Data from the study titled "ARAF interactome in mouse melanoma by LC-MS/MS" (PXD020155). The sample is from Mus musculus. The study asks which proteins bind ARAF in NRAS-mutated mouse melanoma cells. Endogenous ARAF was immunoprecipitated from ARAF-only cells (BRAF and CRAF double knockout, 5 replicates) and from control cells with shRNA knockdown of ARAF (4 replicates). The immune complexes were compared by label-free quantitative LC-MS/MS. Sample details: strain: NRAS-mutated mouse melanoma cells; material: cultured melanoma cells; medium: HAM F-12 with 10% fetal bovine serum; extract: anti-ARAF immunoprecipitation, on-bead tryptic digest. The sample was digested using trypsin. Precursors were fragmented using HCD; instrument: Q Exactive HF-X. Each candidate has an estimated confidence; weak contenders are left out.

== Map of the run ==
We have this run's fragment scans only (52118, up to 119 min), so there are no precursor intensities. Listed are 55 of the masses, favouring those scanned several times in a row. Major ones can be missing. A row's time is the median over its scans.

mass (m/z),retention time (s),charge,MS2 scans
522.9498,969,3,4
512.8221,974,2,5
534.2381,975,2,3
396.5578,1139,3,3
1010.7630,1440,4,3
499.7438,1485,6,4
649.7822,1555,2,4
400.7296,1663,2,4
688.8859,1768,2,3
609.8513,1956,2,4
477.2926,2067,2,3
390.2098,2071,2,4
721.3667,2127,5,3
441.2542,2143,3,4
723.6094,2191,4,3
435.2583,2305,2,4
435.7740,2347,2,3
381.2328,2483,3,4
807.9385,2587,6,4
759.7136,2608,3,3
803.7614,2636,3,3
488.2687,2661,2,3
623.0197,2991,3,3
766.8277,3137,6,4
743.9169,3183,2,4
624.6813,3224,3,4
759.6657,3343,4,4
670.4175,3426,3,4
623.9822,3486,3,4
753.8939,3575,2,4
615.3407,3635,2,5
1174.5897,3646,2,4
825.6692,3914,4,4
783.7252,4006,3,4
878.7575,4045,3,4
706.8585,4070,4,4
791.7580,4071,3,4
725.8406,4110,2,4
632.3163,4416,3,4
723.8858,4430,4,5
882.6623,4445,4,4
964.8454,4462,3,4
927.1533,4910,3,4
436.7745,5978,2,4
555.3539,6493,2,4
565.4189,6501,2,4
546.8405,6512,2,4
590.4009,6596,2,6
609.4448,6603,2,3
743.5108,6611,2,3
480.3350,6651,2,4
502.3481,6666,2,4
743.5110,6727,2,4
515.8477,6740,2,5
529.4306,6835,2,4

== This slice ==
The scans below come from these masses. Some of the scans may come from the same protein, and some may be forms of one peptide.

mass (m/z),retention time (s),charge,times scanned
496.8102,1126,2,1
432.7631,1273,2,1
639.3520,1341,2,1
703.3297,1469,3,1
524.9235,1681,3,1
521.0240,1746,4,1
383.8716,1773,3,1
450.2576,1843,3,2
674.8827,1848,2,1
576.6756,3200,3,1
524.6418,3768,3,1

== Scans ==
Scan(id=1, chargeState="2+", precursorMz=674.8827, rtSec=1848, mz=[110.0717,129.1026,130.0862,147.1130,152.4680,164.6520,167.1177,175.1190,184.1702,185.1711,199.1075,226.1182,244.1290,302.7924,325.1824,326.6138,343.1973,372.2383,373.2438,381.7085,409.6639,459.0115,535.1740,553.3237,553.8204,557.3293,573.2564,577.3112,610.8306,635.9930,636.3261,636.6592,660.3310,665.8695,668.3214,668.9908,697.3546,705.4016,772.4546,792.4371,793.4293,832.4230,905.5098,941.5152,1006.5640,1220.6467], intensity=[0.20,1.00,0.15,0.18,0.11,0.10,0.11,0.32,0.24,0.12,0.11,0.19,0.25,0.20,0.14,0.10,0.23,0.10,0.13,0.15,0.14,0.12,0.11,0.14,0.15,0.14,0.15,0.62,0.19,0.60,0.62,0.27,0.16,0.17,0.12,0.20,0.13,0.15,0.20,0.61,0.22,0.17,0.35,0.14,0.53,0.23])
Explained peaks: 175.1190 is y1 +R | 577.3112 is y5 | 705.4016 is y6 +K | 792.4371 is y7 +S | 905.5098 is y8 +L | 1006.5640 is y9 +T | 553.3237 is y10^2 +V | 1220.6467 is y11 +D | 610.8306 is y11^2 | 244.1290 is b2 +KD | 343.1973 is b3 +V | 557.3293 is b5 +TL | 772.4546 is b7 +SK | 226.1182 is b2-18 | 325.1824 is b3-18 | 665.8695 is parent-18^2 | 553.8204 is y10^2 13C
Putative peptide: KDVTLSKPSFAR
Reliability: confident, 99%
Source protein: Zinc finger CCCH domain-containing protein 4 (Zc3h4, Q6ZPZ3)

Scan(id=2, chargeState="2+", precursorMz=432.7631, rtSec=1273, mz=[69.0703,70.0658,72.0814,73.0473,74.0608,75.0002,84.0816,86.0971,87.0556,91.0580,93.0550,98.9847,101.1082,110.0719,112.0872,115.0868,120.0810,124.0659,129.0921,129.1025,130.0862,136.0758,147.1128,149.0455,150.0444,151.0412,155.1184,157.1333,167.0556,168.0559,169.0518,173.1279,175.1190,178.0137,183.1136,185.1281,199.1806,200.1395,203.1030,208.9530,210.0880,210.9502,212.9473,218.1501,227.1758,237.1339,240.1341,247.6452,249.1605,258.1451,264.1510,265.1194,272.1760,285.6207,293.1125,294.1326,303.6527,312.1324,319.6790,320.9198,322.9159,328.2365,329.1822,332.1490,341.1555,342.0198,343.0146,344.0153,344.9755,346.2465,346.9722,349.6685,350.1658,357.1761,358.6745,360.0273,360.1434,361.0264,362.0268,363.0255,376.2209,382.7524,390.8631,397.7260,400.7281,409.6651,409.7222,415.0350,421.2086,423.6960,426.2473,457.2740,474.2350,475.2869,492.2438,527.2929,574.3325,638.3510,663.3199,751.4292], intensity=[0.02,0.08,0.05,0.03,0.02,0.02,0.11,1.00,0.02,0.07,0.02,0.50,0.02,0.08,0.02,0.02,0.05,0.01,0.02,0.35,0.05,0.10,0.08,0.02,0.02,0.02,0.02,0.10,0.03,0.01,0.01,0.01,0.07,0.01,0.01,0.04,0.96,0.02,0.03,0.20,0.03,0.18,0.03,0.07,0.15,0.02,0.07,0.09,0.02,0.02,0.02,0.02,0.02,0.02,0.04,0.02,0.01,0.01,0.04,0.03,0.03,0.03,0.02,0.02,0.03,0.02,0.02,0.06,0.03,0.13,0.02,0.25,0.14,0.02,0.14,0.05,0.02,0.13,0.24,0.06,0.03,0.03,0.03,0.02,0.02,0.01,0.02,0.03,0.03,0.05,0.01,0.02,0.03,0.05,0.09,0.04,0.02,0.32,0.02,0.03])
Explained peaks: 147.1128 is y1 +K | 218.1501 is y2 +A | 346.2465 is y3 +K | 475.2869 is y4 +E | 638.3510 is y5 +Y | 319.6790 is y5^2 | 751.4292 is y6 +I | 376.2209 is y6^2 | 227.1758 is b2 +LI | 129.1025 is y1-18 | 130.0862 is y1-17 | 200.1395 is y2-18 | 328.2365 is y3-18 | 457.2740 is y4-18 | 199.1806 is a2 | 329.1822 is internal EKA | 421.2086 is internal YEK | 492.2438 is internal YEKA | 84.0816 is immonium K-17 | 86.0971 is immonium L/I | 101.1082 is immonium K | 136.0758 is immonium Y
Putative peptide: LIYEKAK
Reliability: confident, 99%
Source protein: Large ribosomal subunit protein uL30 (Rpl7, P14148)

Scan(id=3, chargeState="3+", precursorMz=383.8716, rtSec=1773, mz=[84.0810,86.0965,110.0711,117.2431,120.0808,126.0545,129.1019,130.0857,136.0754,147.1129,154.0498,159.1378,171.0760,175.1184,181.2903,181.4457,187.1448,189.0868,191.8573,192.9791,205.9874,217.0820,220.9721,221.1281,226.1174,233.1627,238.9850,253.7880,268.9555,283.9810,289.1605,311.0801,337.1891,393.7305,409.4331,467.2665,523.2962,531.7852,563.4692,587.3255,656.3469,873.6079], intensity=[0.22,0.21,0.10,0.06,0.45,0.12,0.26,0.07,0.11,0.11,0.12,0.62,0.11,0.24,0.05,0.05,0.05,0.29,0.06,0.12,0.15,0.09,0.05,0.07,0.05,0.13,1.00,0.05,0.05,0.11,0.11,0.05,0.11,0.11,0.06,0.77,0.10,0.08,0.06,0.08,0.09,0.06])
Explained peaks: 175.1184 is y1 +R | 289.1605 is y2 +N | 337.1891 is y5^2 +VRE | 393.7305 is y6^2 +L | 467.2665 is y7^2 +F | 531.7852 is y8^2 +E | 217.0820 is b2 +SE | 656.3469 is y5-17 | 189.0868 is a2 | 86.0965 is immonium L/I | 120.0808 is immonium F
Putative peptide: SEFLVRENR
Reliability: confident, 99%
Source protein: Transcriptional activator protein Pur-alpha (Pura, P42669) (or a close relative)

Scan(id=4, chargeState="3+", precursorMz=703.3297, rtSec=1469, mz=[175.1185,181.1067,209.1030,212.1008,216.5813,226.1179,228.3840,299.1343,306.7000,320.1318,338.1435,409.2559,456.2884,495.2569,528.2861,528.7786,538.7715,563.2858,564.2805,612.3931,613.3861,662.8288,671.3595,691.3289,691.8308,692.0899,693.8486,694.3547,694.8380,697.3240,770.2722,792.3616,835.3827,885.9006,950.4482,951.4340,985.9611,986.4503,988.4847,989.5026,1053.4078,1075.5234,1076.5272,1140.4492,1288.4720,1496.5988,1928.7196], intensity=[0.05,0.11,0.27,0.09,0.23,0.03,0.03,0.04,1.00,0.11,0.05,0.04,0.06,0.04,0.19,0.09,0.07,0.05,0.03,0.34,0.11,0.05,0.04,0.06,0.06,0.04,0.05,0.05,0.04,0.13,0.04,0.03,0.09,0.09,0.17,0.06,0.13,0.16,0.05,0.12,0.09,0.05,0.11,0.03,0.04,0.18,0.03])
Explained peaks: 175.1185 is y1 +R | 612.3931 is y5 | 306.7000 is y5^2 | 528.2861 is y10^2 | 662.8288 is y13^2 +PGD | 835.3827 is y18^2 | 950.4482 is y20^2 +ET | 985.9611 is y21^2 +A | 209.1030 is b2 +HA | 338.1435 is b3 +E | 1053.4078 is b12 | 1140.4492 is b13 +S | 1496.5988 is b17 | 320.1318 is b3-18 | 181.1067 is a2 | 697.3240 is parent-18^3 | 212.1008 is internal GPG | 299.1343 is internal GSGP
Putative peptide: HAETSGGSGPGDSGPSDPRLAR
Reliability: probable, 90%
Source protein: Zinc finger CCCH domain-containing protein 4 (Zc3h4, Q6ZPZ3)

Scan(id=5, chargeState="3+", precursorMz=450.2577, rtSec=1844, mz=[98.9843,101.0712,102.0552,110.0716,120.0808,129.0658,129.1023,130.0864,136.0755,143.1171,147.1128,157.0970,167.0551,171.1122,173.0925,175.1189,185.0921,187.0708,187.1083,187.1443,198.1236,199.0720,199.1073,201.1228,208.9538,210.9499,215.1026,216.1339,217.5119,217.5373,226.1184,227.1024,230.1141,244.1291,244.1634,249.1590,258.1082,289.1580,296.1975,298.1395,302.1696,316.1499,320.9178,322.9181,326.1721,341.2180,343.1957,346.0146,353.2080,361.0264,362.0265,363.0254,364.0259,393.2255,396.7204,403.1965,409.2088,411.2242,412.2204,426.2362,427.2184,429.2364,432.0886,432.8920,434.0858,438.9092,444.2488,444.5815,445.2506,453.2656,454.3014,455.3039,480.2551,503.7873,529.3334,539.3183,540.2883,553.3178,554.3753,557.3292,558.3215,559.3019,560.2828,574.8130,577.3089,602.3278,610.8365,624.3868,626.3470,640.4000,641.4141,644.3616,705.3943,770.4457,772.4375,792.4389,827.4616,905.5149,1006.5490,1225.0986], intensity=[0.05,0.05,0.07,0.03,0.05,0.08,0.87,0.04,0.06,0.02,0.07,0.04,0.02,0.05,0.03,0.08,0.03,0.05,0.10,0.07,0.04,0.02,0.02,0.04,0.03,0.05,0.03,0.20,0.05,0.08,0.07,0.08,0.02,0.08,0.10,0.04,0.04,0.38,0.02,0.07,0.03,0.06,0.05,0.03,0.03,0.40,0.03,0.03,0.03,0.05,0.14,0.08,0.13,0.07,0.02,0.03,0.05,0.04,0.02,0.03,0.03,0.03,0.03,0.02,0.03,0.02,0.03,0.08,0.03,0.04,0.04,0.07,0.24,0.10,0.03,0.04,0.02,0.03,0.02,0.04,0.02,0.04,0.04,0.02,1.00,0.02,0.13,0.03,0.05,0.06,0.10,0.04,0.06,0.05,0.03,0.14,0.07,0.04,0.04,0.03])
The same neutral mass as scan 1, at another charge and at about the same time. The peaks in common include scan 1's y1, y5, y6, y7, y8, y9, y10^2 and y11^2.
Explained peaks: 175.1189 is y1 +R | 393.2255 is y3 +FA | 480.2551 is y4 +S | 577.3089 is y5 +P | 289.1580 is y5^2 | 705.3943 is y6 +K | 353.2080 is y6^2 | 792.4389 is y7 +S | 396.7204 is y7^2 | 905.5149 is y8 +L | 453.2656 is y8^2 | 1006.5490 is y9 +T | 503.7873 is y9^2 | 553.3178 is y10^2 +V | 610.8365 is y11^2 +D | 244.1291 is b2 +KD | 343.1957 is b3 +V | 444.2488 is b4 +T | 557.3292 is b5 +L | 644.3616 is b6 +S | 559.3019 is y5-18 | 560.2828 is y5-17 | 602.3278 is y11-17^2 | 226.1184 is b2-18 | 227.1024 is b2-17 | 326.1721 is b3-17 | 426.2362 is b4-18 | 427.2184 is b4-17 | 539.3183 is b5-18 | 626.3470 is b6-18 | 216.1339 is a2 | 529.3334 is a5 | 444.5815 is parent-17^3 | 157.0970 is internal PS-28 | 185.0921 is internal PS | 187.1083 is internal DV-28 | 201.1228 is internal VT | 215.1026 is internal DV | 298.1395 is internal DVT-18 | 302.1696 is internal TLS | 316.1499 is internal DVT | 403.1965 is internal PSFA | 429.2364 is internal DVTL | 120.0808 is immonium F
Putative peptide: KDVTLSKPSFAR
Reliability: confident, 99%
Source protein: Zinc finger CCCH domain-containing protein 4 (Zc3h4, Q6ZPZ3)
Likely interfering peptide: AGESVLPPK (2+), giving 129.0658 is b2 | 147.1128 is y1 | 244.1634 is y2 | 258.1082 is b3 | 341.2180 is y3 | 454.3014 is y4 | 640.4000 is y6

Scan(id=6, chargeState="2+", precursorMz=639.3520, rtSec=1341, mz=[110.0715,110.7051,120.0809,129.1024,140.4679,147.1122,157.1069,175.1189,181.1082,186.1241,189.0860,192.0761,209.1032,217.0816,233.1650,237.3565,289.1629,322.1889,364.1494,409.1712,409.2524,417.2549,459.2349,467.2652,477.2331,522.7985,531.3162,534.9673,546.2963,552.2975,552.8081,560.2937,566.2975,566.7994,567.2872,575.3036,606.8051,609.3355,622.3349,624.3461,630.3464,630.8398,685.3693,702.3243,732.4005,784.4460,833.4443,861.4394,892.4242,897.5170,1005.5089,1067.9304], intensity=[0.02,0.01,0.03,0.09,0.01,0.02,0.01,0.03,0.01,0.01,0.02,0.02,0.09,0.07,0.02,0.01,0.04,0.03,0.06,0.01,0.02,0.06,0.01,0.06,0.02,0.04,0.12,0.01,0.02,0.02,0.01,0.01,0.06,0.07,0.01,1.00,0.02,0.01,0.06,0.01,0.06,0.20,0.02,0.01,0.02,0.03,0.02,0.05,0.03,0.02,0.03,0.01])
Compared with scan 3, the neutral mass is about 128.10 Da heavier. Recurring here: scan 3's b2. Moved by the same mass, divided by the ion's charge: scan 3's y2 to 417.2549 (y3 here), y7^2 to 531.3162 (y8^2 here).
Explained peaks: 147.1122 is y1 +K | 417.2549 is y3 +NR | 546.2963 is y4 +E | 531.3162 is y8^2 | 217.0816 is b2 +SE | 364.1494 is b3 +F | 477.2331 is b4 +L | 732.4005 is b6 +VR | 861.4394 is b7 +E | 566.2975 is b9^2 +NR | 129.1024 is y1-18 | 685.3693 is y5-17 | 784.4460 is y6-17 | 897.5170 is y7-17 | 522.7985 is y8-17^2 | 189.0860 is a2 | 833.4443 is a7 | 630.3464 is parent-18^2 | 630.8398 is parent-17^2 | 120.0809 is immonium F | 566.7994 is b9^2 13C
Putative peptide: SEFLVRENRK
Reliability: confident, 99%
Source protein: Transcriptional activator protein Pur-alpha (Pura, P42669) (or a close relative)

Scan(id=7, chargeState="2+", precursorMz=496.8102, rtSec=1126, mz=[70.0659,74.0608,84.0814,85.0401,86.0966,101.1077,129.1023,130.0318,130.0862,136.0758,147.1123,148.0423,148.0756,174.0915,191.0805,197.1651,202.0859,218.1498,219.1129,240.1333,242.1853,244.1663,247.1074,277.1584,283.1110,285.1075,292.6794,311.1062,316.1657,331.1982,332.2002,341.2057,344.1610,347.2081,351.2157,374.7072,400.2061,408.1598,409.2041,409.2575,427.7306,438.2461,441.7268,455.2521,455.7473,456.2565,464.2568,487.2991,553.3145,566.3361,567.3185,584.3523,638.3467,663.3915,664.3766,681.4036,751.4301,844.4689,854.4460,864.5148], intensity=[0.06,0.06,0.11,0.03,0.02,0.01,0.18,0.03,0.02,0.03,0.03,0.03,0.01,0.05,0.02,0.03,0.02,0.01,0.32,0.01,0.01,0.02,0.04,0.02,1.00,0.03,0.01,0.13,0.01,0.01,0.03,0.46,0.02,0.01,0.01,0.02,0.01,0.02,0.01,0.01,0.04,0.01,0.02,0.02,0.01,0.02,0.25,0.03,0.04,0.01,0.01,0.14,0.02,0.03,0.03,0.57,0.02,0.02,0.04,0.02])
Compared with scan 2, the neutral mass is about 128.09 Da heavier. The peaks in common include that scan's y1, y2, y5 and y6.
Explained peaks: 147.1123 is y1 +K | 218.1498 is y2 +A | 638.3467 is y5 +YEK | 751.4301 is y6 +I | 864.5148 is y7 +L | 242.1853 is b2 +KL | 129.1023 is y1-18 | 130.0862 is y1-17 | 101.1077 is a1 | 84.0814 is immonium K-17 | 86.0966 is immonium L/I | 136.0758 is immonium Y
Putative peptide: KLIYEKAK
Reliability: probable, 90%
Source protein: Large ribosomal subunit protein uL30 (Rpl7, P14148)
Likely interfering peptide: M[+15.9949]YPPRSPK (2+), giving 244.1663 is y2 | 311.1062 is b2 | 331.1982 is y3 | 408.1598 is b3 | 487.2991 is y4 | 584.3523 is y5 | 681.4036 is y6 | 844.4689 is y7

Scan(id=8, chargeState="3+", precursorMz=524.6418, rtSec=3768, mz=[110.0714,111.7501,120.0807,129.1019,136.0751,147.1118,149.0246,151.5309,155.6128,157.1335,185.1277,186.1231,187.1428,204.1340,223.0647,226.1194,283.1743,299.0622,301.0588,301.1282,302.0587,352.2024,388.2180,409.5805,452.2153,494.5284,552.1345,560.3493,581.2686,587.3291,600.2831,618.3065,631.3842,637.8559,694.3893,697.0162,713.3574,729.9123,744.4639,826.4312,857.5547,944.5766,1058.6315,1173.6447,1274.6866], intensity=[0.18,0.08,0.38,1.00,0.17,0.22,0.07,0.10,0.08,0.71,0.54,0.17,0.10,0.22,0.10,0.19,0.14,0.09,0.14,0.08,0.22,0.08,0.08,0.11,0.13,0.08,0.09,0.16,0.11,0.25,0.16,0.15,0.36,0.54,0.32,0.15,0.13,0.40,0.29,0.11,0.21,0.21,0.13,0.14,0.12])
Explained peaks: 147.1118 is y1 +K | 204.1340 is y2 +G | 560.3493 is y5 +RSL | 631.3842 is y6 +A | 744.4639 is y7 +I | 857.5547 is y8 +L | 944.5766 is y9 +S | 1058.6315 is y10 +N | 1173.6447 is y11 +D | 587.3291 is y11^2 | 1274.6866 is y12 +T | 637.8559 is y12^2 | 694.3893 is y13^2 +L | 729.9123 is y14^2 +A | 185.1277 is b2 +IA | 129.1019 is y1-18 | 186.1231 is y2-18 | 157.1335 is a2
Putative peptide: IALTDNSLIARSLGK
Reliability: confident, 99%
Source protein: Large ribosomal subunit protein uL30 (Rpl7, P14148)

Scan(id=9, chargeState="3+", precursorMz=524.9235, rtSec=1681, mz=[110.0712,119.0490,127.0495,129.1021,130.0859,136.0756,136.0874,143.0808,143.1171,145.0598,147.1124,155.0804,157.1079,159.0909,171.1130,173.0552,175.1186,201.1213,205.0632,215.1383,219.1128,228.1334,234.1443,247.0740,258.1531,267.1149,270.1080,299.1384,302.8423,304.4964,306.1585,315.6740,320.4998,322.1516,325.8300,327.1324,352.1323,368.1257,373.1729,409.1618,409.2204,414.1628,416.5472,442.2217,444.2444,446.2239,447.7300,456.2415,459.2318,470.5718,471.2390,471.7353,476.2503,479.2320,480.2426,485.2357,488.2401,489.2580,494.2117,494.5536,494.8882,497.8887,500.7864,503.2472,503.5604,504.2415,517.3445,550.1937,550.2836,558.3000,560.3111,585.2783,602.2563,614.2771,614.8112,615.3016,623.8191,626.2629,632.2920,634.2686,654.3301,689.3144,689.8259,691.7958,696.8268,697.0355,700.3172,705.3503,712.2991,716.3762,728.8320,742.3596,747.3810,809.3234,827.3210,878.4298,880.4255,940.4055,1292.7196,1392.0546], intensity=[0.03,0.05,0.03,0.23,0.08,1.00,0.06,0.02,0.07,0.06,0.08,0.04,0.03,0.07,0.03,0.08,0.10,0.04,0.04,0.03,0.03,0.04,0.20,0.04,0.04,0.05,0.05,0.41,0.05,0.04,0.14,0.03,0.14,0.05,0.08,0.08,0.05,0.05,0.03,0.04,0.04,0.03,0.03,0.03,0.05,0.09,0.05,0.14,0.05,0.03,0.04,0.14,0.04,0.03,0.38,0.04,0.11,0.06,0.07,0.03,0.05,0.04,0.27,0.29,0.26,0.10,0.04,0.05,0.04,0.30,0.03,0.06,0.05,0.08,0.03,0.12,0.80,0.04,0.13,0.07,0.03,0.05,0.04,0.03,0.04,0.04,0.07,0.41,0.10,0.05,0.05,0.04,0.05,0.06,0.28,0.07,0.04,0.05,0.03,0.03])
Explained peaks: 175.1186 is y1 +R | 315.6740 is y5^2 | 444.2444 is y7^2 +KE | 500.7864 is y8^2 +L | 558.3000 is y9^2 +D | 623.8191 is y10^2 +M | 705.3503 is y11^2 +Y | 470.5718 is y11^3 | 327.1324 is b2 +YY | 157.1079 is y1-18 | 742.3596 is y6-17 | 614.8112 is y10-18^2 | 615.3016 is y10-17^2 | 299.1384 is a2 | 136.0756 is immonium Y
Putative peptide: YYMDLKENQRGR
Reliability: confident, 99%
Source protein: Transcriptional activator protein Pur-alpha (Pura, P42669)

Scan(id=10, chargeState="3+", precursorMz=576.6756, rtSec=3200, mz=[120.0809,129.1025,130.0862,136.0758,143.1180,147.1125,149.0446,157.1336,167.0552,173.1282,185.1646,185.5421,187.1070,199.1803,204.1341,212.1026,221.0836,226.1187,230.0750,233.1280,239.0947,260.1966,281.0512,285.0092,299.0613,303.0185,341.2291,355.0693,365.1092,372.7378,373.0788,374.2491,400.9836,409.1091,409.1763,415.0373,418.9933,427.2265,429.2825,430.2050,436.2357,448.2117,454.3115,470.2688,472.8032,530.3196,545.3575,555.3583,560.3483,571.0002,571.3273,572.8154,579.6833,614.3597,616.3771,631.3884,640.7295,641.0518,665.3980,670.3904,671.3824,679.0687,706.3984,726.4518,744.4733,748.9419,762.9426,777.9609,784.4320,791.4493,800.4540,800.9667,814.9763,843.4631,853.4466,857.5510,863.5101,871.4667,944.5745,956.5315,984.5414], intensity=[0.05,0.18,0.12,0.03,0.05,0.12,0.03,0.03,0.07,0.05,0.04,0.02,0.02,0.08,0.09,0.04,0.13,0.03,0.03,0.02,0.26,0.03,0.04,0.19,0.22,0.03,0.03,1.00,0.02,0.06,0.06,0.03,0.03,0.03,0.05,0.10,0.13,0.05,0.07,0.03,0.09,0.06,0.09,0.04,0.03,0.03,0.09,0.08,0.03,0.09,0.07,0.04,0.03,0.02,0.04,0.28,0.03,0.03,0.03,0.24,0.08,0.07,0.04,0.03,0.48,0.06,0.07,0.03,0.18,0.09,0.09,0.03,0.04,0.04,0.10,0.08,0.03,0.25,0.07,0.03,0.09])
Relative to scan 8, the neutral mass is about 156.10 Da heavier. Shared peaks include scan 8's y1, y2, y5, y6, y7, y8 and y9. Moved by the same mass: that scan's b2 to 341.2291 (b3 here).
Explained peaks: 147.1125 is y1 +K | 204.1341 is y2 +G | 560.3483 is y5 +RSL | 631.3884 is y6 +A | 744.4733 is y7 +I | 372.7378 is y7^2 | 857.5510 is y8 +L | 429.2825 is y8^2 | 944.5745 is y9 +S | 472.8032 is y9^2 | 341.2291 is b3 +RIA | 454.3115 is b4 +L | 555.3583 is b5 +T | 670.3904 is b6 +D | 784.4320 is b7 +N | 871.4667 is b8 +S | 436.2357 is b8^2 | 984.5414 is b9 +L | 706.3984 is b13^2 | 762.9426 is b14^2 +L | 791.4493 is b15^2 +G | 129.1025 is y1-18 | 130.0862 is y1-17 | 187.1070 is y2-17 | 614.3597 is y6-17 | 726.4518 is y7-18 | 777.9609 is y15-17^2 | 853.4466 is b8-18 | 427.2265 is b8-18^2 | 843.4631 is a8 | 571.0002 is parent-17^3 | 230.0750 is internal DN
Putative peptide: RIALTDNSLIARSLGK
Reliability: confident, 99%
Source protein: Large ribosomal subunit protein uL30 (Rpl7, P14148)

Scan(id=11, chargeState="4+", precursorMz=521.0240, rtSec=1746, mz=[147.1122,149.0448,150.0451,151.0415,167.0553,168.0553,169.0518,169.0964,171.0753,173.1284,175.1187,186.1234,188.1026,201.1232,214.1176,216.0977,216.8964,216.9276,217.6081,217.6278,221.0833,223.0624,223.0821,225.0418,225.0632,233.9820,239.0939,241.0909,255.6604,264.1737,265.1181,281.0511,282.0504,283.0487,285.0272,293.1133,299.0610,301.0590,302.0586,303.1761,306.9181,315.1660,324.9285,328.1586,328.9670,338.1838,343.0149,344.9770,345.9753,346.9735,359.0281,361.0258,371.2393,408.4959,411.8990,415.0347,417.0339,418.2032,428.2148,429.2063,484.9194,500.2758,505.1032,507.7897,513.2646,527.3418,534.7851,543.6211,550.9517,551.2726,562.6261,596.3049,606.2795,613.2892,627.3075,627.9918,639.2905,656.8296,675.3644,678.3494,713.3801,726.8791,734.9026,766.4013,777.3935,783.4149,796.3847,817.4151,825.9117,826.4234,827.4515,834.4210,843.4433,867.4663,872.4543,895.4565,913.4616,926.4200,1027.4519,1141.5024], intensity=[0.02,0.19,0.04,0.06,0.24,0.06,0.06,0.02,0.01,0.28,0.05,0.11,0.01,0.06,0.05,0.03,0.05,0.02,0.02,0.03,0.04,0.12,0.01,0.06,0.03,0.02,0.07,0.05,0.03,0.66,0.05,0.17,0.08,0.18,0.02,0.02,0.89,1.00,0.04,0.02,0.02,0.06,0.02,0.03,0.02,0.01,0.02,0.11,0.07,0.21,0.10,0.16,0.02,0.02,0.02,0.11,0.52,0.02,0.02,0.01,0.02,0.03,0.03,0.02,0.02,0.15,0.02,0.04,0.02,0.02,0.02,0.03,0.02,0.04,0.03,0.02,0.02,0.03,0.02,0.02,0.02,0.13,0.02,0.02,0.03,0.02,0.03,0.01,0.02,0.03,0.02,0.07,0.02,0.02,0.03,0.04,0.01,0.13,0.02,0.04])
Explained peaks: 175.1187 is y1 +R | 527.3418 is y4 +PRV | 264.1737 is y4^2 | 678.3494 is y12^2 | 726.8791 is y13^2 +P | 484.9194 is y13^3 | 777.3935 is y14^2 +T | 834.4210 is y15^2 +N | 201.1232 is b2 +TV | 315.1660 is b3 +N | 255.6604 is y4-17^2 | 825.9117 is y15-17^2 | 895.4565 is b17-18^2 | 173.1284 is a2 | 328.1586 is internal NVN | 428.2148 is internal KPSD | 429.2063 is internal NVNT | 627.3075 is internal PGQSEK
Putative peptide: TVNVNTPGQSEKPSDPRVR
Reliability: confident, 99%
Source protein: Zinc finger CCCH domain-containing protein 4 (Zc3h4, Q6ZPZ3)

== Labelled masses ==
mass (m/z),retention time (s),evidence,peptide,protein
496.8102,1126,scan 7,KLIYEKAK,Rpl7
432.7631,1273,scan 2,LIYEKAK,Rpl7
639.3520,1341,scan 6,SEFLVRENRK,Pura (or a close relative)
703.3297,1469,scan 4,HAETSGGSGPGDSGPSDPRLAR,Zc3h4
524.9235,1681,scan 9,YYMDLKENQRGR,Pura
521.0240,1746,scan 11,TVNVNTPGQSEKPSDPRVR,Zc3h4
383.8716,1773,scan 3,SEFLVRENR,Pura (or a close relative)
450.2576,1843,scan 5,KDVTLSKPSFAR,Zc3h4
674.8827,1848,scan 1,KDVTLSKPSFAR,Zc3h4
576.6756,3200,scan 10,RIALTDNSLIARSLGK,Rpl7
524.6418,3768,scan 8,IALTDNSLIARSLGK,Rpl7

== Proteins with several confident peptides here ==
- Scans 1, 4, 5 and 11: 3 peptides of Zinc finger CCCH domain-containing protein 4 (Zc3h4, Q6ZPZ3). These scans cover residues 882-903, 971-982 and 1057-1075 of its 1304 residues.
- Scans 2, 7, 8 and 10: 4 peptides of Large ribosomal subunit protein uL30 (Rpl7, P14148). These scans cover residues 70-77 and 188-203 of its 270 residues.
- Scans 3, 6 and 9: 3 peptides of Transcriptional activator protein Pur-alpha (Pura, P42669). These scans cover residues 144-165 of its 321 residues. 2 of the peptides could also come from a close relative.